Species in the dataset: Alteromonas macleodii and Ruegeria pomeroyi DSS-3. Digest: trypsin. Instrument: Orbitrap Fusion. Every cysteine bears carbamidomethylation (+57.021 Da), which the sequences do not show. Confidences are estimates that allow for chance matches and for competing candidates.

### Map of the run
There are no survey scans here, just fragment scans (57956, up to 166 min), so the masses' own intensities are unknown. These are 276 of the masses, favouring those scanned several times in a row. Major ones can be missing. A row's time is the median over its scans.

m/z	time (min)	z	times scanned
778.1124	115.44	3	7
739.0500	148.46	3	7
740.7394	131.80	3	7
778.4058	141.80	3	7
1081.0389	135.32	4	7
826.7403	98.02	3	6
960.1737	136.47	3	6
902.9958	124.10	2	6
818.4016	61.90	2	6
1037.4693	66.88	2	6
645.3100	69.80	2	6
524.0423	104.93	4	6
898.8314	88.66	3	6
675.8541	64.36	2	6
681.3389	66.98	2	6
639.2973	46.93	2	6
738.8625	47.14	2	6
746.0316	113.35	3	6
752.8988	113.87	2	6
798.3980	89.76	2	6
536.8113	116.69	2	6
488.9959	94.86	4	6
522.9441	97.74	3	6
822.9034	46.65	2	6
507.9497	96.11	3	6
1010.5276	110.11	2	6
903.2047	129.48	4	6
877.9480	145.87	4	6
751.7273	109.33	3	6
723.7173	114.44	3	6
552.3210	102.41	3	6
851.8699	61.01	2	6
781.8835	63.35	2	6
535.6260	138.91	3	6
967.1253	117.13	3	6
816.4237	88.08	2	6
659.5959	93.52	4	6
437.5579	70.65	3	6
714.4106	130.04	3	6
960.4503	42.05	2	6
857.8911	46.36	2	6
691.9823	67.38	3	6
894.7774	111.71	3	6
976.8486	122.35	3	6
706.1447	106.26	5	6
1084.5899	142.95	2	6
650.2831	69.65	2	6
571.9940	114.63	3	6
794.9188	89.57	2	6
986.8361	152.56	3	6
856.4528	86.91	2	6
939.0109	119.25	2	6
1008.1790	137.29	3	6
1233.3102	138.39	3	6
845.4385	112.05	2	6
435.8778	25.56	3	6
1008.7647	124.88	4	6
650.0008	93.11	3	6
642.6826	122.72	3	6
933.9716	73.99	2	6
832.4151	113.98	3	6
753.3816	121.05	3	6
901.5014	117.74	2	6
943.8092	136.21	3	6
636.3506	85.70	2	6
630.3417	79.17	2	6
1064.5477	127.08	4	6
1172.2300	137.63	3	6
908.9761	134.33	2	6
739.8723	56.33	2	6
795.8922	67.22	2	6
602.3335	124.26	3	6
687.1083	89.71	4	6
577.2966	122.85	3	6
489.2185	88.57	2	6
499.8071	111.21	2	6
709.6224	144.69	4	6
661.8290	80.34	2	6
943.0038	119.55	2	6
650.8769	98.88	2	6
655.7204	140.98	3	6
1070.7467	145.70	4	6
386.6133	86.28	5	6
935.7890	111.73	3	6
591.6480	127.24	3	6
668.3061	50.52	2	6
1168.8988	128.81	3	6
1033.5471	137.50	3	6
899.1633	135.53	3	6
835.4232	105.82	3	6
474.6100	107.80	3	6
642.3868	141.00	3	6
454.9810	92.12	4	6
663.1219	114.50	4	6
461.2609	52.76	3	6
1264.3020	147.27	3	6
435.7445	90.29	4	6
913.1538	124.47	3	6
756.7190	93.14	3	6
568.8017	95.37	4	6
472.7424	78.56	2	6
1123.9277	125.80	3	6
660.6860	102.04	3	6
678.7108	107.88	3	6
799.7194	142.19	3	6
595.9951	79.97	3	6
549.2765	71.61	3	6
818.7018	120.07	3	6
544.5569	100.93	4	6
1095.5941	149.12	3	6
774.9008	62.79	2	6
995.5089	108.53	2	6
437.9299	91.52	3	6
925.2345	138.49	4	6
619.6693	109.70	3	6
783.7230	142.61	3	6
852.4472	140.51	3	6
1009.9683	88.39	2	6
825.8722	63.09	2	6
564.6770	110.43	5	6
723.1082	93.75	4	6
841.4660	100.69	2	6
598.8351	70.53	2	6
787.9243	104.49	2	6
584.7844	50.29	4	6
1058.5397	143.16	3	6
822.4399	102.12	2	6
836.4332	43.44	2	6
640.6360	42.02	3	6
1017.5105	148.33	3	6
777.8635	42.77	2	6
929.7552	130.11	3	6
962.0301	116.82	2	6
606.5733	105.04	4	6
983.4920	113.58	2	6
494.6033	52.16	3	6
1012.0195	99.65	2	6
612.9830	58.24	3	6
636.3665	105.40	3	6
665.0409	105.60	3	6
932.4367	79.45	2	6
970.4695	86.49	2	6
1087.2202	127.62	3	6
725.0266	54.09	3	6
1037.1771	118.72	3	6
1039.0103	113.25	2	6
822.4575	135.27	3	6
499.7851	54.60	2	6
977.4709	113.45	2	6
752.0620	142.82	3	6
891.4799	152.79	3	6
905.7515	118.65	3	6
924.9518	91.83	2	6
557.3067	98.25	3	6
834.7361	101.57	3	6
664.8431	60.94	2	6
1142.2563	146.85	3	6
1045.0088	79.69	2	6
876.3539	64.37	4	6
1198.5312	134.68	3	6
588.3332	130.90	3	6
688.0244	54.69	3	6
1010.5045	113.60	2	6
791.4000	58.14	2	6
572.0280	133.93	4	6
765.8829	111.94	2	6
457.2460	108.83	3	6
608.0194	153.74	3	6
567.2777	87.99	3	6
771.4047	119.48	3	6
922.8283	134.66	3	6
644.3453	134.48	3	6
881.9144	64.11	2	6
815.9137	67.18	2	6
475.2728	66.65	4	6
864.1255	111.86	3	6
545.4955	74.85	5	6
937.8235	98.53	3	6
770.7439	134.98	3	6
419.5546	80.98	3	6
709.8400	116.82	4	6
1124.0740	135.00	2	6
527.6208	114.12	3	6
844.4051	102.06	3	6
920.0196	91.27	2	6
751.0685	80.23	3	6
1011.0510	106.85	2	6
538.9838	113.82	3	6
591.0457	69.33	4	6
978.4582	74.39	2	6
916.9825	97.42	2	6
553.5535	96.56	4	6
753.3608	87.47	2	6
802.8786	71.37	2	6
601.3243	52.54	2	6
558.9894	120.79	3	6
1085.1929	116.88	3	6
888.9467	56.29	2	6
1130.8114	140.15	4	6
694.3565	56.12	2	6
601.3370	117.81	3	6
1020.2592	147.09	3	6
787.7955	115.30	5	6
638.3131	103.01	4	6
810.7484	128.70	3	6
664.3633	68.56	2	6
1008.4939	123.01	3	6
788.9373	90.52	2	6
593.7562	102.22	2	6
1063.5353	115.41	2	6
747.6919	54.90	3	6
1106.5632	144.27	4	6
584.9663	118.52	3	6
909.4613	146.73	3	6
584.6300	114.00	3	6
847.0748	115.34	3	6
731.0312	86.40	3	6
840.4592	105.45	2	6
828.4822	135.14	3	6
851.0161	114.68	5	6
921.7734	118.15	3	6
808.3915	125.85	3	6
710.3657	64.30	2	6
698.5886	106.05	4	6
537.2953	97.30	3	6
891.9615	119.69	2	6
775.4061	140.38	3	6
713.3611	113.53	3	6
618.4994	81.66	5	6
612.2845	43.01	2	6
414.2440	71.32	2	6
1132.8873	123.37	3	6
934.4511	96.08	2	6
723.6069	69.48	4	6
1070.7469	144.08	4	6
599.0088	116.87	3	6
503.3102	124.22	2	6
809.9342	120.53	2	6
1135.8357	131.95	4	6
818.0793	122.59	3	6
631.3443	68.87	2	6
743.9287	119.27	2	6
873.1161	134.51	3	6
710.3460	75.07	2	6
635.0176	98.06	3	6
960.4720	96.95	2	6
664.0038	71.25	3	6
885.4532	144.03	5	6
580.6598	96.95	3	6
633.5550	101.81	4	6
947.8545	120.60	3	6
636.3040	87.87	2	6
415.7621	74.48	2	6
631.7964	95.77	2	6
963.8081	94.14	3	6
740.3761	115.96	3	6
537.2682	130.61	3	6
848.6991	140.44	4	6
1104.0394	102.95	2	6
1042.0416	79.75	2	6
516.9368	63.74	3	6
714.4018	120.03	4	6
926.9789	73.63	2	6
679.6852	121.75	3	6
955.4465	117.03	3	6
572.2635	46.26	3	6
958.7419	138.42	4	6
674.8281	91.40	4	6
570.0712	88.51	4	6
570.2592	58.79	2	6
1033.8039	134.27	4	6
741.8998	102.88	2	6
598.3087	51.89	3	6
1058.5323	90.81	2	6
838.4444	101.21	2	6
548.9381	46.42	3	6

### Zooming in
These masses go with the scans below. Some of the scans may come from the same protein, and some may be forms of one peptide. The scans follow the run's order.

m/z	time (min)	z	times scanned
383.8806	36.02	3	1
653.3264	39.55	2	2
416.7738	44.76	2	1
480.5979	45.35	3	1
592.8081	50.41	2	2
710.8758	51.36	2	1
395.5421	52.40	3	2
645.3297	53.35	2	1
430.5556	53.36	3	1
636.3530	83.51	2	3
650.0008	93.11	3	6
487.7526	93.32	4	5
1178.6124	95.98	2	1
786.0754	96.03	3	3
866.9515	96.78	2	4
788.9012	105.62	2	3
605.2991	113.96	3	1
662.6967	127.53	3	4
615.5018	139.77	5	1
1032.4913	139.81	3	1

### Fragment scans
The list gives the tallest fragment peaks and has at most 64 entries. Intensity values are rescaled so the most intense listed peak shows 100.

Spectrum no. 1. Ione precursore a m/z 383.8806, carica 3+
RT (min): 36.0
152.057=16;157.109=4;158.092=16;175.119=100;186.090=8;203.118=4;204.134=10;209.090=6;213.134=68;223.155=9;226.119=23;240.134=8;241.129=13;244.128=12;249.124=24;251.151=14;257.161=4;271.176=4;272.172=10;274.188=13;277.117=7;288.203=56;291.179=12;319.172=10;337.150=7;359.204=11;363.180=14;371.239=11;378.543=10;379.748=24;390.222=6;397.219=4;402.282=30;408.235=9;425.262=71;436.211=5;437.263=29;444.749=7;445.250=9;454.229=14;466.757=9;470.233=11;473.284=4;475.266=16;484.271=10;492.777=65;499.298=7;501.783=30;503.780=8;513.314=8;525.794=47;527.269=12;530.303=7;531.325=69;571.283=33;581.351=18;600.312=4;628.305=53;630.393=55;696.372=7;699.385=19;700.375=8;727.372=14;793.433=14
Peaks accounted for: 175.119: y(1) +R | 274.188: y(2) +V | 402.282: y(3) +K | 531.325: y(4) +E | 630.393: y(5) +V | 379.748: y(6)++ +K | 437.263: y(7)++ +D | 501.783: y(8)++ +E | 277.117: b(2) +FE | 157.109: y(1)-H2O | 158.092: y(1)-NH3 | 257.161: y(2)-NH3 | 513.314: y(4)-H2O | 371.239: y(6)-NH3++ | 492.777: y(8)-H2O++ | 249.124: a(2)
Top hit: FEDKVEKVR
Conf.: almost certain, 99%
Close rivals: none
Protein: DNA-directed RNA polymerase subunit beta (rpoB, Q5LMQ5)
Probably mixed in: TTRPDGVHLR (3+), giving 288.203: y(2) | 359.204: b(3) | 425.262: y(3) | 571.283: b(5) | 581.351: y(5) | 628.305: b(6) | 727.372: b(7) | 793.433: y(7)

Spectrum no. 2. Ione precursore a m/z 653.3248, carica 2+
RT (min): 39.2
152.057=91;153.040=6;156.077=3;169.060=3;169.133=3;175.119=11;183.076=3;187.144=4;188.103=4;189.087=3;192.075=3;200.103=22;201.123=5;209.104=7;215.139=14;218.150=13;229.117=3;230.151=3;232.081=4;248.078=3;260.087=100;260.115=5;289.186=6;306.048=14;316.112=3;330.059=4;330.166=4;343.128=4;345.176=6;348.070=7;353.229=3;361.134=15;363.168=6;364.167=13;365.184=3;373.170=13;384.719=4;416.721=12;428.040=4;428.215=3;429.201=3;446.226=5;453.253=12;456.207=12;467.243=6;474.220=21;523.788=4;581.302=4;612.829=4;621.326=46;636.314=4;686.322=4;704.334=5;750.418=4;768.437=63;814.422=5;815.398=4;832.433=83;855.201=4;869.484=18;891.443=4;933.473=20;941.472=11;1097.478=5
Peaks accounted for: 365.184: y(3) +AM[Oxidation]K | 636.314: y(5) +RD | 832.433: y(7) +PV | 416.721: y(7)++ | 933.473: y(8) +T | 467.243: y(8)++ | 523.788: y(9)++ +L | 581.302: y(10)++ +D | 260.087: b(3) +SGD | 373.170: b(4) +L | 474.220: b(5) +T | 941.472: b(9) | 230.151: y(2)-CH4SO | 768.437: y(7)-CH4SO | 814.422: y(7)-H2O | 815.398: y(7)-NH3 | 384.719: y(7)-CH4SO++ | 869.484: y(8)-CH4SO | 456.207: b(5)-H2O | 345.176: a(4) | 446.226: a(5) | 621.326: precursor-CH4SO++ | 330.166: int. DLT | 353.229: int. PVR
Top hit: SGDLTPVRDAM[Oxidation]K
Conf.: almost certain, 98%
Close rivals: none
Protein: DNA-directed RNA polymerase subunit beta (rpoB, Q5LMQ5)

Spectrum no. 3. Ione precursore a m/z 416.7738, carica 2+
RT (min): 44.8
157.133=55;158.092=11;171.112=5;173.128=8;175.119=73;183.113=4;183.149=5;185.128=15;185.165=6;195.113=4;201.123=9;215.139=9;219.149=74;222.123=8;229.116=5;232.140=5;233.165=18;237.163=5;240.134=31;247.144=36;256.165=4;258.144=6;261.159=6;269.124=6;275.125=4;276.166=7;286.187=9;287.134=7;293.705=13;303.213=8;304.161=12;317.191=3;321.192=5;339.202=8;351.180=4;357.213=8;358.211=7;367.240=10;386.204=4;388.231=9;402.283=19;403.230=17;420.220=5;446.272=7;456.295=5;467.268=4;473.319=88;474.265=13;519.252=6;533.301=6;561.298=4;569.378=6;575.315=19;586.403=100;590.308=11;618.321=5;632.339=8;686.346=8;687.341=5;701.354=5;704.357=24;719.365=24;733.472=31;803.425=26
Peaks accounted for: 175.119: y(1) +R | 303.213: y(2) +K | 402.283: y(3) +V | 473.319: y(4) +A | 237.163: y(4)++ | 586.403: y(5) +I | 293.705: y(5)++ | 733.472: y(6) +F | 367.240: y(6)++ | 247.144: b(2) +VF | 158.092: y(1)-NH3 | 286.187: y(2)-NH3 | 456.295: y(4)-NH3 | 569.378: y(5)-NH3 | 219.149: a(2) | 171.112: int. AV | 233.165: int. FI-CO | 261.159: int. FI
Top hit: VFIAVKR
Conf.: almost certain, 99%
Close rivals: none
Protein: DNA-directed RNA polymerase subunit beta (rpoB, Q5LMQ5)
Probably mixed in: AIEKVETAVER (3+), giving 185.128: b(2) | 304.161: y(2) | 403.230: y(3) | 474.265: y(4) | 575.315: y(5) | 704.357: y(6) | 803.425: y(7)

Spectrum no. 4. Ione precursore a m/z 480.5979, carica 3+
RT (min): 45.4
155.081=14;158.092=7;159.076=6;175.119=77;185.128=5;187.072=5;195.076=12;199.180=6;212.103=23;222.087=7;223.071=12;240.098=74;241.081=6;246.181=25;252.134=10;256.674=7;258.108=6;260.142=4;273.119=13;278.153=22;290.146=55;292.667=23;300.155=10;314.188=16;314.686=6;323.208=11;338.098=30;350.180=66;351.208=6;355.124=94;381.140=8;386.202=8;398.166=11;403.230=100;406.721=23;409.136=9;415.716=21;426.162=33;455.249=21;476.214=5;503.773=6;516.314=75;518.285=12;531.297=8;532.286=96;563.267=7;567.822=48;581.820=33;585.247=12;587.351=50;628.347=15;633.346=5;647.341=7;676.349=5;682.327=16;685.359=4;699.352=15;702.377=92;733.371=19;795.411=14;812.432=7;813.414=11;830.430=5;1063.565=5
Peaks accounted for: 278.153: y(2) +MK | 531.297: y(5) +PGV | 628.347: y(6) +P | 292.667: b(5)++ | 699.352: b(6) +D | 350.180: b(6)++ | 812.432: b(7) +L | 406.721: b(7)++ | 455.249: b(8)++ +P | 503.773: b(9)++ +P | 1063.565: b(10) +G | 532.286: b(10)++ | 581.820: b(11)++ +V | 647.341: b(12)++ +M | 260.142: y(2)-H2O | 682.327: b(6)-NH3 | 795.411: b(7)-NH3 | 252.134: int. PPG
Top hit: VRRGDDLPPGVMK
Conf.: almost certain, 99%
Close rivals: none
Protein: DNA-directed RNA polymerase subunit beta (rpoB, Q5LMQ5)
Probably mixed in: GAPGLSDDVK (2+), giving 246.181: y(2) | 563.267: y(5) | 676.349: y(6) | 733.371: y(7) | 830.430: y(8)

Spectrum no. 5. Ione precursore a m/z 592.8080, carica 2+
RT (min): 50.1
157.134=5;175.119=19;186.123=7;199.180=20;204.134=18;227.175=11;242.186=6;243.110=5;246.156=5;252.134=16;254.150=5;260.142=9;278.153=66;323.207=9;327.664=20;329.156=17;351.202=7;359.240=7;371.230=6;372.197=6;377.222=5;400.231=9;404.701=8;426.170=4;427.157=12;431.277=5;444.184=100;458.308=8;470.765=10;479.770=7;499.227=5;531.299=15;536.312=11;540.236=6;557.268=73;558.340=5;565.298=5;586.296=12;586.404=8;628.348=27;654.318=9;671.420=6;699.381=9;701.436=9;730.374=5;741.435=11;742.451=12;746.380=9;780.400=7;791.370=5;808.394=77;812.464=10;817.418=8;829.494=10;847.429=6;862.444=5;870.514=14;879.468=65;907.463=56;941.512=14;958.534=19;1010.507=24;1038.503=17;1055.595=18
Compared with scan 4, this peptide measures about 255.17 Da lighter. Shared peaks include that scan's y(2), y(5) and y(6). Shifted by that mass, divided by the ion's charge: that scan's b(6) to 444.184 (b(4) here), b(7) to 557.268 (b(5) here), b(8)++ to 327.664 (b(6)++ here), b(10) to 808.394 (b(8) here), b(10)++ to 404.701 (b(8)++ here).
Peaks accounted for: 278.153: y(2) +MK | 377.222: y(3) +V | 531.299: y(5) +PG | 628.348: y(6) +P | 741.435: y(7) +L | 329.156: b(3) +RGD | 444.184: b(4) +D | 557.268: b(5) +L | 654.318: b(6) +P | 327.664: b(6)++ | 808.394: b(8) +PG | 404.701: b(8)++ | 907.463: b(9) +V | 1038.503: b(10) +M | 260.142: y(2)-H2O | 426.170: b(4)-H2O | 427.157: b(4)-NH3 | 540.236: b(5)-NH3 | 791.370: b(8)-NH3 | 780.400: a(8) | 879.468: a(9) | 1010.507: a(10) | 252.134: int. PPG | 254.150: int. PGV | 351.202: int. PPGV
Top hit: RGDDLPPGVMK
Conf.: almost certain, 99%
Close rivals: none
Protein: DNA-directed RNA polymerase subunit beta (rpoB, Q5LMQ5)
Probably mixed in: LKEIIGEPAGR (2+), giving 175.119: y(1) | 242.186: b(2) | 371.230: b(3) | 400.231: y(4) | 586.296: y(6) | 699.381: y(7) | 812.464: y(8)

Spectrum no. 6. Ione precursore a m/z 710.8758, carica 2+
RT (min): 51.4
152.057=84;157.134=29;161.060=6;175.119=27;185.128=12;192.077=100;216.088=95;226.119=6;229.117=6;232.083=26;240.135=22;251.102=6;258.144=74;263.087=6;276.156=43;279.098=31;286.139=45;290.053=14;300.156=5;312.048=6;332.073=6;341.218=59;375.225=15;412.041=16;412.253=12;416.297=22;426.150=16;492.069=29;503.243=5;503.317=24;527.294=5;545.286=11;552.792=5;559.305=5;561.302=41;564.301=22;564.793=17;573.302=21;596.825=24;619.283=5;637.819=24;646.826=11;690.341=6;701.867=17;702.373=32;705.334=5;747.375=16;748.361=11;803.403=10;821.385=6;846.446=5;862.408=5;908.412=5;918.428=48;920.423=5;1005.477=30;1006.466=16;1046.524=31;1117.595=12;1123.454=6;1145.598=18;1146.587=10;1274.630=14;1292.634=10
Peaks accounted for: 276.156: y(2) +EK | 375.225: y(3) +V | 503.317: y(4) +K | 747.375: y(6) +ED | 561.302: y(9)++ +ARF | 185.128: b(2) +AL | 300.156: b(3) +D | 527.294: b(5) +AR | 803.403: b(7) +FE | 918.428: b(8) +D | 1046.524: b(9) +K | 1145.598: b(10) +V | 573.302: b(10)++ | 1274.630: b(11) +E | 637.819: b(11)++ | 258.144: y(2)-H2O | 552.792: y(9)-NH3++ | 564.301: b(10)-H2O++ | 564.793: b(10)-NH3++ | 157.134: a(2) | 1117.595: a(10) | 701.867: precursor-H2O++ | 702.373: precursor-NH3++
Top hit: ALDARFEDKVEK
Conf.: almost certain, 99%
Close rivals: none
Protein: DNA-directed RNA polymerase subunit beta (rpoB, Q5LMQ5)

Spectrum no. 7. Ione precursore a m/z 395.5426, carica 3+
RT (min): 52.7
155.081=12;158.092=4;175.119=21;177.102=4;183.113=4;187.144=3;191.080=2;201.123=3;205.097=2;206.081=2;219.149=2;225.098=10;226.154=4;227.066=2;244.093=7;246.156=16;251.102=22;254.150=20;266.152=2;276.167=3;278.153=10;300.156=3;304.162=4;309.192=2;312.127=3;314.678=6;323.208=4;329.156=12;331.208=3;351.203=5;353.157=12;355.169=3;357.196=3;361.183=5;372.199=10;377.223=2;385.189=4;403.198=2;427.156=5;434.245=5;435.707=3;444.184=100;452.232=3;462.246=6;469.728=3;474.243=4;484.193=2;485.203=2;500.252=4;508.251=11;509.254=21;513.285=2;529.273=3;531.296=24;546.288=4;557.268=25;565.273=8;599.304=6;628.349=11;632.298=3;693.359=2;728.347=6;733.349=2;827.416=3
The same neutral mass as scan 5, at another charge, but 3 min later. The peaks in common include that scan's b(3), b(4), b(5), y(2), y(3), y(5) and y(6).
Peaks accounted for: 278.153: y(2) +MK | 377.223: y(3) +V | 434.245: y(4) +G | 531.296: y(5) +P | 266.152: y(5)++ | 628.349: y(6) +P | 314.678: y(6)++ | 329.156: b(3) +RGD | 444.184: b(4) +D | 557.268: b(5) +L | 312.127: b(3)-NH3 | 427.156: b(4)-NH3 | 529.273: a(5) | 155.081: int. PG | 254.150: int. PGV | 351.203: int. PPGV | 385.189: int. PGVM
Top hit: RGDDLPPGVMK
Conf.: almost certain, 99%
Close rivals: none
Protein: DNA-directed RNA polymerase subunit beta (rpoB, Q5LMQ5)

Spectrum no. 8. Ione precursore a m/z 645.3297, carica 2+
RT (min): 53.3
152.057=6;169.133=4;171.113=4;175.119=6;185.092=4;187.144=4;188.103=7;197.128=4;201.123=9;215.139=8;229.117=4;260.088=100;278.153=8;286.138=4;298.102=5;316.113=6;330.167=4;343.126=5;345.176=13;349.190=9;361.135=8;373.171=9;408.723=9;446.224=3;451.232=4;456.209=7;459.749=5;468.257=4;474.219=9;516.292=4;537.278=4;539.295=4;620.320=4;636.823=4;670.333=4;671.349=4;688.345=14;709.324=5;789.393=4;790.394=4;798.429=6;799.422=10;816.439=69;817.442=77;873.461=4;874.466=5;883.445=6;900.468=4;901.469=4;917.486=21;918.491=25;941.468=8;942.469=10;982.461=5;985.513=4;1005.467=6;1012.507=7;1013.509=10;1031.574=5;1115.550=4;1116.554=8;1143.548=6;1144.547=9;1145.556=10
Against scan 2, the neutral mass is about 15.99 Da lighter. Recurring here: scan 2's b(3), b(4), b(5) and b(9). Moved by the same mass, divided by the ion's charge: scan 2's y(3) to 349.190, y(5) to 620.320, y(7) to 816.439, y(7)++ to 408.723, y(8) to 917.486.
Peaks accounted for: 278.153: y(2) +MK | 349.190: y(3) +A | 620.320: y(5) +RD | 816.439: y(7) +PV | 408.723: y(7)++ | 917.486: y(8) +T | 260.088: b(3) +SGD | 373.171: b(4) +L | 474.219: b(5) +T | 941.468: b(9) | 1012.507: b(10) +A | 1143.548: b(11) +M | 798.429: y(7)-H2O | 900.468: y(8)-NH3 | 456.209: b(5)-H2O | 345.176: a(4) | 446.224: a(5) | 1115.550: a(11) | 169.133: int. PV-CO | 187.144: int. LT-CO | 197.128: int. PV | 201.123: int. DL-CO | 215.139: int. LT | 229.117: int. DL | 286.138: int. GDL | 330.167: int. DLT | 468.257: int. PVRD | 539.295: int. PVRDA | 670.333: int. PVRDAM | 942.469: b(9) iso1
Top hit: SGDLTPVRDAMK
Conf.: almost certain, 99%
Close rivals: none
Protein: DNA-directed RNA polymerase subunit beta (rpoB, Q5LMQ5)

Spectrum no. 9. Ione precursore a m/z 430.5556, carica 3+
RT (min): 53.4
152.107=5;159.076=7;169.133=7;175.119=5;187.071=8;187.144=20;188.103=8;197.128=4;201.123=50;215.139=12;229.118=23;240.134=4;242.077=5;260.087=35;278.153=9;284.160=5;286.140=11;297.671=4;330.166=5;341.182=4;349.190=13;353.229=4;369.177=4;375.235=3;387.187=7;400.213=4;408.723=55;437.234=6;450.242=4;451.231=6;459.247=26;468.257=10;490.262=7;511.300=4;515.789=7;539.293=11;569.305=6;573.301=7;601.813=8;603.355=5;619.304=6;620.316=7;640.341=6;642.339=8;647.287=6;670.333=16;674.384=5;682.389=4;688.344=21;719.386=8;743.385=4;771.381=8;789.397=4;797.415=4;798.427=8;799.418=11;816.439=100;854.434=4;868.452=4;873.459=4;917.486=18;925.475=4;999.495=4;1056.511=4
Same neutral mass as scan 8, at another charge and at about the same time. Shared peaks include scan 8's b(3), y(2), y(3), y(5), y(7), y(7)++ and y(8).
Peaks accounted for: 278.153: y(2) +MK | 349.190: y(3) +A | 620.316: y(5) +RD | 719.386: y(6) +V | 816.439: y(7) +P | 408.723: y(7)++ | 917.486: y(8) +T | 459.247: y(8)++ | 515.789: y(9)++ +L | 573.301: y(10)++ +D | 601.813: y(11)++ +G | 260.087: b(3) +SGD | 670.333: b(7) | 798.427: y(7)-H2O | 799.418: y(7)-NH3 | 400.213: y(7)-NH3++ | 450.242: y(8)-H2O++ | 242.077: b(3)-H2O | 159.076: int. DA-CO | 169.133: int. PV-CO | 187.071: int. DA | 187.144: int. LT-CO | 197.128: int. PV | 201.123: int. DL-CO | 215.139: int. LT | 229.118: int. DL | 286.140: int. GDL | 330.166: int. DLT | 353.229: int. PVR | 387.187: int. GDLT | 468.257: int. PVRD | 539.293: int. PVRDA
Top hit: SGDLTPVRDAMK
Conf.: almost certain, 99%
Close rivals: none
Protein: DNA-directed RNA polymerase subunit beta (rpoB, Q5LMQ5)

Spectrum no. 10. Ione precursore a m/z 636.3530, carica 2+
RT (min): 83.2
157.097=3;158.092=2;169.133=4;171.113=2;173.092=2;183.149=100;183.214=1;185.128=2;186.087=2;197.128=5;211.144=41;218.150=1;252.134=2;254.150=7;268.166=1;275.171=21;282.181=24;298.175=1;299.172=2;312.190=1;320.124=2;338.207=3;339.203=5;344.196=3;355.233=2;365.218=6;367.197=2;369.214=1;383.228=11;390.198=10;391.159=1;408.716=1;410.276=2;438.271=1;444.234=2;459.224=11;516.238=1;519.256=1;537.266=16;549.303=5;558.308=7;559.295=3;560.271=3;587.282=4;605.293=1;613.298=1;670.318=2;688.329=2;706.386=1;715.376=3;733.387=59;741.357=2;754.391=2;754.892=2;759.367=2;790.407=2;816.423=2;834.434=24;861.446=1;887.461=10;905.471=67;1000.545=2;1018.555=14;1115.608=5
Peaks accounted for: 218.150: y(2) +AK | 275.171: y(3) +G | 390.198: y(4) +D | 537.266: y(5) +F | 733.387: y(7) +PV | 367.197: y(7)++ | 834.434: y(8) +T | 905.471: y(9) +A | 1018.555: y(10) +I | 1115.608: y(11) +P | 558.308: y(11)++ | 157.097: b(2) +GV | 254.150: b(3) +P | 438.271: b(5) +IA | 519.256: y(5)-H2O | 715.376: y(7)-H2O | 816.423: y(8)-H2O | 408.716: y(8)-H2O++ | 887.461: y(9)-H2O | 444.234: y(9)-H2O++ | 1000.545: y(10)-H2O | 549.303: y(11)-H2O++ | 410.276: a(5) | 169.133: int. VP-CO | 173.092: int. AT | 183.149: int. PI-CO | 185.128: int. IA | 197.128: int. VP | 211.144: int. PI | 282.181: int. PIA | 298.175: int. TPV | 320.124: int. FDG | 344.196: int. PVF | 369.214: int. ATPV | 383.228: int. PIAT | 391.159: int. FDGA | 459.224: int. PVFD | 587.282: int. PVFDGA
Top hit: GVPIATPVFDGAK
Conf.: almost certain, 99%
Close rivals: none
Protein: DNA-directed RNA polymerase subunit beta (rpoB, Q5LMQ5)

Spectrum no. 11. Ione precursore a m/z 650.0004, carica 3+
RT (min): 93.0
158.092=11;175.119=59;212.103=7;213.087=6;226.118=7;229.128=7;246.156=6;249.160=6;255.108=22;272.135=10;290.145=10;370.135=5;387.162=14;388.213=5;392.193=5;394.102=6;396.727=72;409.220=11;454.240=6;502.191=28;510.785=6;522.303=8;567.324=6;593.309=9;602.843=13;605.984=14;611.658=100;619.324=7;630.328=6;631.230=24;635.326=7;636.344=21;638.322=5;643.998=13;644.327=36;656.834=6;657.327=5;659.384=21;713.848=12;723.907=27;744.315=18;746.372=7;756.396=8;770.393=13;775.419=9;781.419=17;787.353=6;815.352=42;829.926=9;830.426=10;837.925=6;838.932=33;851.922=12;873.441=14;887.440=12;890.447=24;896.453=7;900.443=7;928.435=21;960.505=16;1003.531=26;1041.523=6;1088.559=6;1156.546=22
Peaks accounted for: 175.119: y(1) +R | 246.156: y(2) +A | 409.220: y(3) +Y | 522.303: y(4) +I | 636.344: y(5) +N | 396.727: y(6)++ +R | 454.240: y(7)++ +D | 510.785: y(8)++ +L | 567.324: y(9)++ +I | 602.843: y(10)++ +A | 659.384: y(11)++ +L | 723.907: y(12)++ +E | 781.419: y(13)++ +D | 838.932: y(14)++ +D | 611.658: y(15)+++ +R | 272.135: b(2) +DR | 387.162: b(3) +D | 502.191: b(4) +D | 631.230: b(5) +E | 744.315: b(6) +L | 815.352: b(7) +A | 928.435: b(8) +I | 1041.523: b(9) +L | 1156.546: b(10) +D | 656.834: b(11)++ +R | 713.848: b(12)++ +N | 770.393: b(13)++ +I | 851.922: b(14)++ +Y | 887.440: b(15)++ +A | 158.092: y(1)-NH3 | 229.128: y(2)-NH3 | 392.193: y(3)-NH3 | 619.324: y(5)-NH3 | 775.419: y(6)-NH3 | 388.213: y(6)-NH3++ | 890.447: y(7)-NH3 | 1003.531: y(8)-NH3 | 829.926: y(14)-H2O++ | 830.426: y(14)-NH3++ | 255.108: b(2)-NH3 | 370.135: b(3)-NH3 | 787.353: a(7) | 900.443: a(8) | 643.998: precursor-H2O+++ | 644.327: precursor-NH3+++
Top hit: DRDDELAILDRNIYAR
Conf.: almost certain, 99%
Close rivals: none
Protein: DNA-directed RNA polymerase subunit beta (rpoB, Q5LMQ5)

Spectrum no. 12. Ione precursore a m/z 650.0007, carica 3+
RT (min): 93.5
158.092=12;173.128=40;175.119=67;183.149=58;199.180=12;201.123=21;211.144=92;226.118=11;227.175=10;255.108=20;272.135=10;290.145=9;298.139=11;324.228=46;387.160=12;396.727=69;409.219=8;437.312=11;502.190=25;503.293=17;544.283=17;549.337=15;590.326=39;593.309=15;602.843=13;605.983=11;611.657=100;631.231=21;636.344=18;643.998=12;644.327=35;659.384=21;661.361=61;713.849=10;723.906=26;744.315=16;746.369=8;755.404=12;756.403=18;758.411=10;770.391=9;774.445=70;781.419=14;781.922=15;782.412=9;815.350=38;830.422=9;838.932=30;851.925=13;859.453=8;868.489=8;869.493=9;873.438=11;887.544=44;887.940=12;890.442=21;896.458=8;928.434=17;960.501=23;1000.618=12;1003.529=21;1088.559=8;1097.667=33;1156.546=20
The same precursor as scan 11. Shared peaks include that scan's y(5), y(6)++, y(10)++, y(11)++, y(12)++, y(13)++, y(14)++ and y(15)+++.
Peaks accounted for: 175.119: y(1) +R | 409.219: y(3) +YA | 636.344: y(5) +NI | 396.727: y(6)++ +R | 602.843: y(10)++ | 659.384: y(11)++ +L | 723.906: y(12)++ +E | 781.419: y(13)++ +D | 838.932: y(14)++ +D | 611.657: y(15)+++ +R | 272.135: b(2) +DR | 387.160: b(3) +D | 502.190: b(4) +D | 631.231: b(5) +E | 744.315: b(6) +L | 815.350: b(7) +A | 928.434: b(8) +I | 1156.546: b(10) +LD | 713.849: b(12)++ +RN | 770.391: b(13)++ +I | 851.925: b(14)++ +Y | 158.092: y(1)-NH3 | 890.442: y(7)-NH3 | 1003.529: y(8)-NH3 | 830.422: y(14)-NH3++ | 255.108: b(2)-NH3 | 643.998: precursor-H2O+++ | 644.327: precursor-NH3+++ | 781.922: y(13)++ iso1
Top hit: DRDDELAILDRNIYAR
Conf.: almost certain, 99%
Close rivals: none
Protein: DNA-directed RNA polymerase subunit beta (rpoB, Q5LMQ5)

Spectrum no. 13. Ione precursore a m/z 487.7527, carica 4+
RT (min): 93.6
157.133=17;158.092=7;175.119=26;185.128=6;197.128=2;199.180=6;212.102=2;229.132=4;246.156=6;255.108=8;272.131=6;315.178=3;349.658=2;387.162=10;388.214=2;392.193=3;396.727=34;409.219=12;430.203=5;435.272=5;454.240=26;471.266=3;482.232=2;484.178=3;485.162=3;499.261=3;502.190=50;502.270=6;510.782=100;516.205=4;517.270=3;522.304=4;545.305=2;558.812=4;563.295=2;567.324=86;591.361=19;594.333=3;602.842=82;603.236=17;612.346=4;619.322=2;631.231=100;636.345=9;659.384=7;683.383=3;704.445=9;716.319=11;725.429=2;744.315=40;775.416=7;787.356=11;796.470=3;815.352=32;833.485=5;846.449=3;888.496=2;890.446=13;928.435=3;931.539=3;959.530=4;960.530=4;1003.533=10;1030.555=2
The same neutral mass as scan 12, at another charge and at about the same time. The peaks in common include scan 12's b(7), b(8), y(1), y(3), y(5), y(6)++, y(10)++ and y(11)++.
Peaks accounted for: 175.119: y(1) +R | 246.156: y(2) +A | 409.219: y(3) +Y | 522.304: y(4) +I | 636.345: y(5) +N | 396.727: y(6)++ +R | 454.240: y(7)++ +D | 510.782: y(8)++ +L | 567.324: y(9)++ +I | 602.842: y(10)++ +A | 659.384: y(11)++ +L | 387.162: b(3) +DRD | 502.190: b(4) +D | 631.231: b(5) +E | 744.315: b(6) +L | 815.352: b(7) +A | 928.435: b(8) +I | 158.092: y(1)-NH3 | 229.132: y(2)-NH3 | 392.193: y(3)-NH3 | 619.322: y(5)-NH3 | 775.416: y(6)-NH3 | 388.214: y(6)-NH3++ | 890.446: y(7)-NH3 | 1003.533: y(8)-NH3 | 502.270: y(8)-NH3++ | 558.812: y(9)-NH3++ | 594.333: y(10)-NH3++ | 255.108: b(2)-NH3 | 484.178: b(4)-H2O | 485.162: b(4)-NH3 | 603.236: a(5) | 716.319: a(6) | 787.356: a(7) | 157.133: int. LA-CO | 185.128: int. LA | 499.261: int. LDRN | 516.205: int. RDDE
Top hit: DRDDELAILDRNIYAR
Conf.: almost certain, 99%
Close rivals: none
Protein: DNA-directed RNA polymerase subunit beta (rpoB, Q5LMQ5)

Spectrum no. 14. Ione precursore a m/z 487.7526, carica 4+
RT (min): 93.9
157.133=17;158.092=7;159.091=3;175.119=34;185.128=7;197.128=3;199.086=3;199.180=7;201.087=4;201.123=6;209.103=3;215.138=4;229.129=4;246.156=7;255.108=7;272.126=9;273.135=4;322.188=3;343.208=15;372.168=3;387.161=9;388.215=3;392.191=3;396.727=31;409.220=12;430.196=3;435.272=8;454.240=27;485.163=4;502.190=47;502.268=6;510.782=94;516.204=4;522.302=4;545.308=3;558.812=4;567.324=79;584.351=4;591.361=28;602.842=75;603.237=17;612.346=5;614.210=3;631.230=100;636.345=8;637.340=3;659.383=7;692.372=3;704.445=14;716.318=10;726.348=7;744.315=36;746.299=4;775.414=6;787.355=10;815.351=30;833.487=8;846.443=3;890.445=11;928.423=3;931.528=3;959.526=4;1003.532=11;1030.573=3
The same precursor as scan 13 and at about the same time. The peaks in common include scan 13's y(4), y(5), y(6)++, y(7)++, y(8)++, y(9)++, y(10)++ and y(11)++.
Peaks accounted for: 175.119: y(1) +R | 246.156: y(2) +A | 409.220: y(3) +Y | 522.302: y(4) +I | 636.345: y(5) +N | 396.727: y(6)++ +R | 454.240: y(7)++ +D | 510.782: y(8)++ +L | 567.324: y(9)++ +I | 602.842: y(10)++ +A | 659.383: y(11)++ +L | 387.161: b(3) +DRD | 502.190: b(4) +D | 631.230: b(5) +E | 744.315: b(6) +L | 815.351: b(7) +A | 158.092: y(1)-NH3 | 229.129: y(2)-NH3 | 392.191: y(3)-NH3 | 775.414: y(6)-NH3 | 388.215: y(6)-NH3++ | 890.445: y(7)-NH3 | 1003.532: y(8)-NH3 | 502.268: y(8)-NH3++ | 558.812: y(9)-NH3++ | 255.108: b(2)-NH3 | 485.163: b(4)-NH3 | 614.210: b(5)-NH3 | 603.237: a(5) | 716.318: a(6) | 787.355: a(7) | 157.133: int. LA-CO | 185.128: int. LA | 516.204: int. RDDE
Top hit: DRDDELAILDRNIYAR
Conf.: almost certain, 99%
Close rivals: none
Protein: DNA-directed RNA polymerase subunit beta (rpoB, Q5LMQ5)

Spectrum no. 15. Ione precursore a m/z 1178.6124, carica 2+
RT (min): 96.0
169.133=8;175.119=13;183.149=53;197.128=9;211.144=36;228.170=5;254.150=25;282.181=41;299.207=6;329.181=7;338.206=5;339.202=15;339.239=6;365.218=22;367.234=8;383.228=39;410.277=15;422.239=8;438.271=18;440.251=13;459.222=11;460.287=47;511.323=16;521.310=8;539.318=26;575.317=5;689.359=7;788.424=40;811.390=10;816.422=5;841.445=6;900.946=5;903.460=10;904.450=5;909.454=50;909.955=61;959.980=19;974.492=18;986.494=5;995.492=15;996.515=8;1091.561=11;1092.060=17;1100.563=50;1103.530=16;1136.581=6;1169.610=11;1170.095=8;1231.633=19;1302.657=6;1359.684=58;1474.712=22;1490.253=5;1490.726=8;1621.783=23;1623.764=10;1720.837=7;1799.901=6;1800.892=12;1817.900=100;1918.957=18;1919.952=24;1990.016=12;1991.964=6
Against scan 10, the neutral mass is about 1084.52 Da heavier. Recurring here: that scan's b(3) and b(5). Shifted by that mass: that scan's y(2) to 1302.657 (y(12) here), y(3) to 1359.684 (y(13) here), y(4) to 1474.712 (y(14) here), y(5) to 1621.783 (y(15) here), y(7) to 1817.900 (y(17) here).
Peaks accounted for: 175.119: y(1) +R | 460.287: y(4) +ALT | 575.317: y(5) +D | 689.359: y(6) +N | 788.424: y(7) +V | 903.460: y(8) +D | 974.492: y(9) +A | 1103.530: y(10) +E | 1231.633: y(11) +K | 1302.657: y(12) +A | 1359.684: y(13) +G | 1474.712: y(14) +D | 1621.783: y(15) +F | 811.390: y(15)++ | 1720.837: y(16) +V | 1817.900: y(17) +P | 909.454: y(17)++ | 1918.957: y(18) +T | 959.980: y(18)++ | 995.492: y(19)++ +A | 1100.563: y(21)++ +PI | 254.150: b(3) +GVP | 367.234: b(4) +I | 438.271: b(5) +A | 539.318: b(6) +T | 1091.561: b(22)++ | 1799.901: y(17)-H2O | 1800.892: y(17)-NH3 | 900.946: y(17)-NH3++ | 986.494: y(19)-H2O++ | 1092.060: y(21)-NH3++ | 521.310: b(6)-H2O | 339.239: a(4) | 410.277: a(5) | 511.323: a(6) | 1169.610: precursor-H2O++ | 1170.095: precursor-NH3++ | 169.133: int. VP-CO | 183.149: int. PI-CO | 197.128: int. VP | 211.144: int. PI | 282.181: int. PIA | 329.181: int. AKE | 383.228: int. PIAT | 459.222: int. PVFD | 909.955: y(17)++ iso1 | 1919.952: y(18) iso1
Top hit: GVPIATPVFDGAKEADVNDALTR
Conf.: almost certain, 99%
Close rivals: none
Protein: DNA-directed RNA polymerase subunit beta (rpoB, Q5LMQ5)

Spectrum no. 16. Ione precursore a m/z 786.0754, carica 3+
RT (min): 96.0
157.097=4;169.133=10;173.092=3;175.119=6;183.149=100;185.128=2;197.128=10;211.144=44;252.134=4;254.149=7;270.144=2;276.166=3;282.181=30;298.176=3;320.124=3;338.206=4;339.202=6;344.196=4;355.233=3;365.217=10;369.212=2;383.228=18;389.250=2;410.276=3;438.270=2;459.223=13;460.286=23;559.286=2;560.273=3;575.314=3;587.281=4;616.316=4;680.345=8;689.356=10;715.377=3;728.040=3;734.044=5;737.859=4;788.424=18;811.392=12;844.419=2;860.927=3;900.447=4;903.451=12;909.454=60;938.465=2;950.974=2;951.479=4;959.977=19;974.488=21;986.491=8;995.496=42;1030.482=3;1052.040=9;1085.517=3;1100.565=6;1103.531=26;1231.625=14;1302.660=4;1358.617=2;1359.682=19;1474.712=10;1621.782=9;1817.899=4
The same neutral mass as scan 15, in a different charge state and at about the same time. The peaks in common include that scan's y(14), y(15), y(15)++, y(17), y(17)++, y(18)++, y(19)++ and y(21)++.
Peaks accounted for: 175.119: y(1) +R | 276.166: y(2) +T | 389.250: y(3) +L | 460.286: y(4) +A | 575.314: y(5) +D | 689.356: y(6) +N | 788.424: y(7) +V | 903.451: y(8) +D | 974.488: y(9) +A | 1103.531: y(10) +E | 1231.625: y(11) +K | 616.316: y(11)++ | 1302.660: y(12) +A | 1359.682: y(13) +G | 680.345: y(13)++ | 1474.712: y(14) +D | 737.859: y(14)++ | 1621.782: y(15) +F | 811.392: y(15)++ | 860.927: y(16)++ +V | 1817.899: y(17) +P | 909.454: y(17)++ | 959.977: y(18)++ +T | 995.496: y(19)++ +A | 1052.040: y(20)++ +I | 1100.565: y(21)++ +P | 734.044: y(21)+++ | 157.097: b(2) +GV | 254.149: b(3) +P | 438.270: b(5) +IA | 1085.517: y(10)-H2O | 900.447: y(17)-H2O++ | 950.974: y(18)-H2O++ | 986.491: y(19)-H2O++ | 410.276: a(5) | 169.133: int. VP-CO | 173.092: int. AT | 183.149: int. PI-CO | 185.128: int. IA | 197.128: int. VP | 211.144: int. PI | 252.134: int. ATP-H2O | 270.144: int. ATP | 282.181: int. PIA | 298.176: int. TPV | 320.124: int. FDG | 344.196: int. PVF | 369.212: int. ATPV | 383.228: int. PIAT | 459.223: int. PVFD | 587.281: int. PVFDGA | 951.479: y(18)-H2O++ iso1
Top hit: GVPIATPVFDGAKEADVNDALTR
Conf.: almost certain, 99%
Close rivals: none
Protein: DNA-directed RNA polymerase subunit beta (rpoB, Q5LMQ5)

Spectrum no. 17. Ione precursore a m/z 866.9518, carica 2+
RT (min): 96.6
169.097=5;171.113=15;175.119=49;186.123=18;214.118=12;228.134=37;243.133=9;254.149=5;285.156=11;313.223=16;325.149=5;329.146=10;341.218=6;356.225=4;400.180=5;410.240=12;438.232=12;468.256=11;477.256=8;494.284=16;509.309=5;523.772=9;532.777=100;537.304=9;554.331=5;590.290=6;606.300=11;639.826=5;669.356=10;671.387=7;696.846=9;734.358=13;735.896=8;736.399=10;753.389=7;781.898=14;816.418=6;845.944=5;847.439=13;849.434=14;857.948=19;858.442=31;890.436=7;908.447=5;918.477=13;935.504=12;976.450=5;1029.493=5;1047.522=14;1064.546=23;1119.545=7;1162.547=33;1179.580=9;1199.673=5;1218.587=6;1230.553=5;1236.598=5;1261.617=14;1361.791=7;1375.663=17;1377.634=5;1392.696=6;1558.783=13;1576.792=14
Peaks accounted for: 175.119: y(1) +R | 494.284: y(3) +YR | 935.504: y(7) | 468.256: y(7)++ | 1064.546: y(8) +E | 532.777: y(8)++ | 1179.580: y(9) +D | 590.290: y(9)++ | 639.826: y(10)++ +V | 1392.696: y(11) +N | 696.846: y(11)++ | 753.389: y(12)++ +L | 781.898: y(13)++ +G | 171.113: b(2) +GL | 228.134: b(3) +G | 341.218: b(4) +L | 554.331: b(6) +NV | 669.356: b(7) +D | 1558.783: b(14) | 477.256: y(3)-NH3 | 606.300: y(4)-NH3 | 734.358: y(5)-NH3 | 847.439: y(6)-NH3 | 918.477: y(7)-NH3 | 1047.522: y(8)-NH3 | 523.772: y(8)-H2O++ | 1162.547: y(9)-NH3 | 1261.617: y(10)-NH3 | 1375.663: y(11)-NH3 | 438.232: b(5)-NH3 | 537.304: b(6)-NH3 | 313.223: a(4) | 857.948: precursor-H2O++ | 858.442: precursor-NH3++ | 186.123: int. NV-CO | 214.118: int. NV | 285.156: int. GLN | 329.146: int. NVD
Top hit: GLGLNVDEALQEYRR
Conf.: almost certain, 99%
Close rivals: none
Protein: DNA-directed RNA polymerase subunit beta (rpoB, Q5LMQ5)

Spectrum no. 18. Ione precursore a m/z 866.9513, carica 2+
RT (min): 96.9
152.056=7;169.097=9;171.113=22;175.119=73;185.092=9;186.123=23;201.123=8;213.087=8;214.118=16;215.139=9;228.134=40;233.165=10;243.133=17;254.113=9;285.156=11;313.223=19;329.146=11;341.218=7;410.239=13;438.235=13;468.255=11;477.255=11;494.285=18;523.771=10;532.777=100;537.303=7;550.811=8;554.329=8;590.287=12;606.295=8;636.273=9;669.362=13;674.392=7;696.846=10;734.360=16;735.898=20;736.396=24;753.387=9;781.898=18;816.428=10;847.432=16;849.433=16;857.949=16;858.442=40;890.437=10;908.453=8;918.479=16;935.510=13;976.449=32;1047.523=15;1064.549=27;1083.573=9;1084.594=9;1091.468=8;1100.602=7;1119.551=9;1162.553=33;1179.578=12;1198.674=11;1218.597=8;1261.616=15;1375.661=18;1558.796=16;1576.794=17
The same precursor as scan 17 and at about the same time. Shared peaks include scan 17's y(7)++, y(8), y(8)++, y(9), y(9)++, y(11)++, y(12)++ and y(13)++.
Peaks accounted for: 175.119: y(1) +R | 494.285: y(3) +YR | 935.510: y(7) | 468.255: y(7)++ | 1064.549: y(8) +E | 532.777: y(8)++ | 1179.578: y(9) +D | 590.287: y(9)++ | 696.846: y(11)++ +NV | 753.387: y(12)++ +L | 781.898: y(13)++ +G | 171.113: b(2) +GL | 228.134: b(3) +G | 341.218: b(4) +L | 554.329: b(6) +NV | 669.362: b(7) +D | 1558.796: b(14) | 477.255: y(3)-NH3 | 606.295: y(4)-NH3 | 734.360: y(5)-NH3 | 918.479: y(7)-NH3 | 1047.523: y(8)-NH3 | 523.771: y(8)-H2O++ | 1162.553: y(9)-NH3 | 1261.616: y(10)-NH3 | 1375.661: y(11)-NH3 | 438.235: b(5)-NH3 | 537.303: b(6)-NH3 | 313.223: a(4) | 857.949: precursor-H2O++ | 858.442: precursor-NH3++ | 186.123: int. NV-CO | 214.118: int. NV | 285.156: int. GLN | 329.146: int. NVD
Top hit: GLGLNVDEALQEYRR
Conf.: almost certain, 99%
Close rivals: none
Protein: DNA-directed RNA polymerase subunit beta (rpoB, Q5LMQ5)

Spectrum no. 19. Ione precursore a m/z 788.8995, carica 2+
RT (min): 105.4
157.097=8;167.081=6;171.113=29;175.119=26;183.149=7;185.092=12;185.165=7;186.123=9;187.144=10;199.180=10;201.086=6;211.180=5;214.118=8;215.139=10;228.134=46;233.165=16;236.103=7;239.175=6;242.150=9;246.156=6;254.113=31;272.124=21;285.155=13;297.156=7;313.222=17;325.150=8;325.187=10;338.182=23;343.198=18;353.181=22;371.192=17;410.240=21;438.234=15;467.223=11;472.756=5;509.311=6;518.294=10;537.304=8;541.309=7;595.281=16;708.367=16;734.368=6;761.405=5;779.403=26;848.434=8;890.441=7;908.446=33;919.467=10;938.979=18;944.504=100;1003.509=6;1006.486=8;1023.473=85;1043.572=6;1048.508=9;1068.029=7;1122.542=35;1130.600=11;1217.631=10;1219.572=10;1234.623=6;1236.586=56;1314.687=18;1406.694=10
Relative to scan 18, this peptide measures about 156.10 Da lighter. Shared peaks include scan 18's b(2), b(3) and y(1). Moved by the same mass: that scan's y(3) to 338.182 (y(2) here), y(7) to 779.403 (y(6) here), y(8) to 908.446 (y(7) here), y(9) to 1023.473 (y(8) here).
Peaks accounted for: 175.119: y(1) +R | 338.182: y(2) +Y | 467.223: y(3) +E | 595.281: y(4) +Q | 708.367: y(5) +L | 779.403: y(6) +A | 908.446: y(7) +E | 1023.473: y(8) +D | 1122.542: y(9) +V | 1236.586: y(10) +N | 1406.694: y(12) +GL | 171.113: b(2) +GL | 228.134: b(3) +G | 890.441: y(7)-H2O | 438.234: b(5)-NH3 | 537.304: b(6)-NH3 | 186.123: int. NV-CO | 201.086: int. EA | 214.118: int. NV | 242.150: int. LQ | 285.155: int. GLN | 353.181: int. LQE-H2O | 371.192: int. LQE
Top hit: GLGLNVDEALQEYR
Conf.: almost certain, 99%
Close rivals: none
Protein: DNA-directed RNA polymerase subunit beta (rpoB, Q5LMQ5)
Probably mixed in: LFPSSVPLTDELTR (2+), giving 518.294: y(4) | 734.368: y(6) | 944.504: y(8) | 1043.572: y(9) | 1130.600: y(10) | 1217.631: y(11) | 1314.687: y(12)

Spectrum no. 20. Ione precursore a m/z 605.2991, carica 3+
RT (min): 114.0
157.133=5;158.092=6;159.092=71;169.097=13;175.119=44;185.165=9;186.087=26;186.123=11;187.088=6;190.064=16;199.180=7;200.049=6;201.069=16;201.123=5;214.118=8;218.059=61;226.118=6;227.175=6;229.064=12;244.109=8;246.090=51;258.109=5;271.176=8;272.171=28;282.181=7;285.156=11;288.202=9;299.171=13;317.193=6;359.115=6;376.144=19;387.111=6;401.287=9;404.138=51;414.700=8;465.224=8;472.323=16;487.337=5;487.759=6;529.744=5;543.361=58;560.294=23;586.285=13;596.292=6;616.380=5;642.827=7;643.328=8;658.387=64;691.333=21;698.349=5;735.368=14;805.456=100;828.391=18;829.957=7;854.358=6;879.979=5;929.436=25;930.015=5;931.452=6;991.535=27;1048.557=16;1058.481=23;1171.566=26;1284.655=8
Peaks accounted for: 175.119: y(1) +R | 317.193: y(3) +AA | 560.294: y(5) +GW | 691.333: y(6) +M | 828.391: y(7) +H | 414.700: y(7)++ | 929.436: y(8) +T | 465.224: y(8)++ | 1058.481: y(9) +E | 529.744: y(9)++ | 1171.566: y(10) +L | 586.285: y(10)++ | 1284.655: y(11) +I | 642.827: y(11)++ | 735.368: y(13)++ +GQ | 246.090: b(2) +MN | 643.328: b(6) | 158.092: y(1)-NH3 | 698.349: y(12)-NH3++ | 229.064: b(2)-NH3 | 285.156: int. VGQ | 299.171: int. GQI | 159.092: imm W
Top hit: MNVGQILETHMGWAAR
Conf.: almost certain, 99%
Close rivals: none
Protein: DNA-directed RNA polymerase subunit beta (rpoB, Q5LMQ5)
Probably mixed in: CGWFDAALLR (2+), giving 218.059: b(2) | 288.202: y(2) | 401.287: y(3) | 404.138: b(3) | 472.323: y(4) | 543.361: y(5) | 658.387: y(6) | 805.456: y(7) | 991.535: y(8) | 1048.557: y(9)

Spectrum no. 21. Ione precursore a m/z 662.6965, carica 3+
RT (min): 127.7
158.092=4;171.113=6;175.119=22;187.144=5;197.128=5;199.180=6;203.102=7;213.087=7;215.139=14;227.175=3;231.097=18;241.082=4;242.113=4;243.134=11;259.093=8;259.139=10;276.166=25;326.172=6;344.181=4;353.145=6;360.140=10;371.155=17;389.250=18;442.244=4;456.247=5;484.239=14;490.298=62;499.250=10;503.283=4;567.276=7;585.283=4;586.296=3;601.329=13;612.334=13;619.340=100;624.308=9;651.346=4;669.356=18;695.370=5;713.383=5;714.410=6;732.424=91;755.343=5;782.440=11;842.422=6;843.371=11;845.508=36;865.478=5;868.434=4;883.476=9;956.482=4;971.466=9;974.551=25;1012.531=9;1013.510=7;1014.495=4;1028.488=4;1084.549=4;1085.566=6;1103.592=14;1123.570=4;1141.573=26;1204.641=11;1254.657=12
Peaks accounted for: 175.119: y(1) +R | 276.166: y(2) +T | 389.250: y(3) +L | 490.298: y(4) +T | 619.340: y(5) +E | 732.424: y(6) +L | 845.508: y(7) +L | 974.551: y(8) +E | 1103.592: y(9) +E | 1204.641: y(10) +T | 171.113: b(2) +GI | 669.356: b(7) | 782.440: b(8) +I | 442.244: b(9)++ +T | 1012.531: b(10) +E | 1141.573: b(11) +E | 1254.657: b(12) +L | 158.092: y(1)-NH3 | 259.139: y(2)-NH3 | 601.329: y(5)-H2O | 714.410: y(6)-H2O | 651.346: b(7)-H2O | 865.478: b(9)-H2O | 1123.570: b(11)-H2O | 187.144: int. IT-CO | 197.128: int. IT-H2O | 199.180: int. LL-CO | 203.102: int. TE-CO | 213.087: int. TE-H2O | 215.139: int. IT | 227.175: int. LL | 231.097: int. TE | 241.082: int. EE-H2O | 242.113: int. PGS | 243.134: int. EI | 259.093: int. EE | 326.172: int. EIT-H2O | 344.181: int. EIT | 360.140: int. TEE | 371.155: int. PGSE | 484.239: int. PGSEI | 585.283: int. PGSEIT
Top hit: GIKPGSEITEELLETLTR
Conf.: almost certain, 99%
Close rivals: none
Protein: DNA-directed RNA polymerase subunit beta (rpoB, Q5LMQ5)

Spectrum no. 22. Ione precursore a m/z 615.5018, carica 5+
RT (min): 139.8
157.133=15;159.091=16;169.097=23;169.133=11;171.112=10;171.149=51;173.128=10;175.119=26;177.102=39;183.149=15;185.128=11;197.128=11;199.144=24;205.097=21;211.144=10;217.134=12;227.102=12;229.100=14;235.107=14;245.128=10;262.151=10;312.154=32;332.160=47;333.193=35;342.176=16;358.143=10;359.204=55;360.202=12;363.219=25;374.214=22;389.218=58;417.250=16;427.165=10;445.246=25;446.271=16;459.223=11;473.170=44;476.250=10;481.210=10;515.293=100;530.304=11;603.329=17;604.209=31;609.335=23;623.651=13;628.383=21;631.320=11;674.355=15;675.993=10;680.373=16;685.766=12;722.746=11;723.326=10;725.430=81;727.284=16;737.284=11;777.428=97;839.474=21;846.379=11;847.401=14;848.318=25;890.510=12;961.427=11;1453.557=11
Peaks accounted for: 175.119: y(1) +R | 262.151: y(2) +S | 359.204: y(3) +P | 515.293: y(5) +GV | 628.383: y(6) +L | 725.430: y(7) +P | 363.219: y(7)++ | 839.474: y(8) +N | 199.144: b(2) +VV | 342.176: y(3)-NH3 | 171.149: a(2) | 312.154: int. PVD | 358.143: int. PME | 459.223: int. PVDF | 473.170: int. PMED | 604.209: int. PMEDM
Top hit: VVPMEDMPFLADGTPVDFCLNPLGVPSR
Conf.: highly likely, 90%
Close rivals: none
Protein: DNA-directed RNA polymerase subunit beta (rpoB, Q5LMQ5)

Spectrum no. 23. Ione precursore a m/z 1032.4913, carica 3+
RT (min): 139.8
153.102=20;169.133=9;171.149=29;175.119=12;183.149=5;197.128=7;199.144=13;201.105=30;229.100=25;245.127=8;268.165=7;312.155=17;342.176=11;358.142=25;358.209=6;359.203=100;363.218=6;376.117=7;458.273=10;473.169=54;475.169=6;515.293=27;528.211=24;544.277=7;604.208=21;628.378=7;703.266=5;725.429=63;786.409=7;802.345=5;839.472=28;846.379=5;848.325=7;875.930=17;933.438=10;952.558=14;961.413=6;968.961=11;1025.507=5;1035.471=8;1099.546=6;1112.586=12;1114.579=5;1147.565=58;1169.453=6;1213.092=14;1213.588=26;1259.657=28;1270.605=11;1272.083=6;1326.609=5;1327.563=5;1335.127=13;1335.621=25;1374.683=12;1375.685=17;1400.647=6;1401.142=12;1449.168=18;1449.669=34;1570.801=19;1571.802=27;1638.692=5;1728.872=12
Against scan 22, the neutral mass is about 21.98 Da heavier. Recurring here: that scan's b(2), y(1), y(3), y(5), y(6), y(7), y(7)++ and y(8).
Peaks accounted for: 175.119: y(1) +R | 359.203: y(3) +PS | 458.273: y(4) +V | 515.293: y(5) +G | 628.378: y(6) +L | 725.429: y(7) +P | 363.218: y(7)++ | 839.472: y(8) +N | 952.558: y(9) +L | 1112.586: y(10) +C | 1259.657: y(11) +F | 1374.683: y(12) +D | 1570.801: y(14) +PV | 1728.872: y(16) +GT | 933.438: y(17)++ +D[Cation:Na] | 968.961: y(18)++ +A | 1025.507: y(19)++ +L | 1147.565: y(21)++ +PF | 1213.092: y(22)++ +M | 1270.605: y(23)++ +D | 1335.127: y(24)++ +E | 1400.647: y(25)++ +M | 1449.168: y(26)++ +P | 199.144: b(2) +VV | 802.345: b(7) | 245.127: y(2)-NH3 | 342.176: y(3)-NH3 | 1326.609: y(24)-NH3++ | 171.149: a(2) | 169.133: int. VP-CO | 197.128: int. VP | 201.105: int. PM-CO | 229.100: int. PM | 268.165: int. PLG | 312.155: int. PVD | 358.142: int. PME | 358.209: int. PFL | 376.117: int. MED | 473.169: int. PMED | 604.208: int. PMEDM | 1213.588: y(22)++ iso1 | 1335.621: y(24)++ iso1 | 1375.685: y(12) iso1 | 1401.142: y(25)++ iso1 | 1449.669: y(26)++ iso1 | 1571.802: y(14) iso1
Top hit: VVPMEDMPFLADGTPVDFCLNPLGVPSR plus a sodium ion in place of a proton (+21.982 Da), site not determined
Conf.: highly likely, 90%
Close rivals: none
Protein: DNA-directed RNA polymerase subunit beta (rpoB, Q5LMQ5)

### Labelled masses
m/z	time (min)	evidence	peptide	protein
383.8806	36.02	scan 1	FEDKVEKVR	rpoB
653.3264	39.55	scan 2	SGDLTPVRDAM[Oxidation]K	rpoB
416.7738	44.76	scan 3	VFIAVKR	rpoB
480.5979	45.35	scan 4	VRRGDDLPPGVMK	rpoB
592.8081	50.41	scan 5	RGDDLPPGVMK	rpoB
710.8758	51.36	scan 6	ALDARFEDKVEK	rpoB
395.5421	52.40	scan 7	RGDDLPPGVMK	rpoB
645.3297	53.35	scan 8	SGDLTPVRDAMK	rpoB
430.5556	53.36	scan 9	SGDLTPVRDAMK	rpoB
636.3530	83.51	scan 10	GVPIATPVFDGAK	rpoB
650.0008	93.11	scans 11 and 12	DRDDELAILDRNIYAR	rpoB
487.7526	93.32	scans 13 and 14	DRDDELAILDRNIYAR	rpoB
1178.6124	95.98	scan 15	GVPIATPVFDGAKEADVNDALTR	rpoB
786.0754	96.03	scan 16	GVPIATPVFDGAKEADVNDALTR	rpoB
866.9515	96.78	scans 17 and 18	GLGLNVDEALQEYRR	rpoB
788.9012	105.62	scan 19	GLGLNVDEALQEYR	rpoB
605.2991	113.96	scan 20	MNVGQILETHMGWAAR	rpoB
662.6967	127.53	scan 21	GIKPGSEITEELLETLTR	rpoB
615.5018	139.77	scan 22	VVPMEDMPFLADGTPVDFCLNPLGVPSR	rpoB
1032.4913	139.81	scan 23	VVPMEDMPFLADGTPVDFCLNPLGVPSR with a sodium ion in place of a proton (+21.982 Da); the site is not settled	rpoB

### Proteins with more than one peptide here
- Scans 1, 2, 3, 4, 5, 6, 7, 8, 9, 10, 11, 12, 13, 14, 15, 16, 17, 18, 19, 20, 21, 22 and 23: 14 peptides of DNA-directed RNA polymerase subunit beta (rpoB, Q5LMQ5). These scans cover residues 978-993, 1009-1026, 1056-1080, 1084-1090, 1111-1181 and 1211-1233 of its 1378 residues.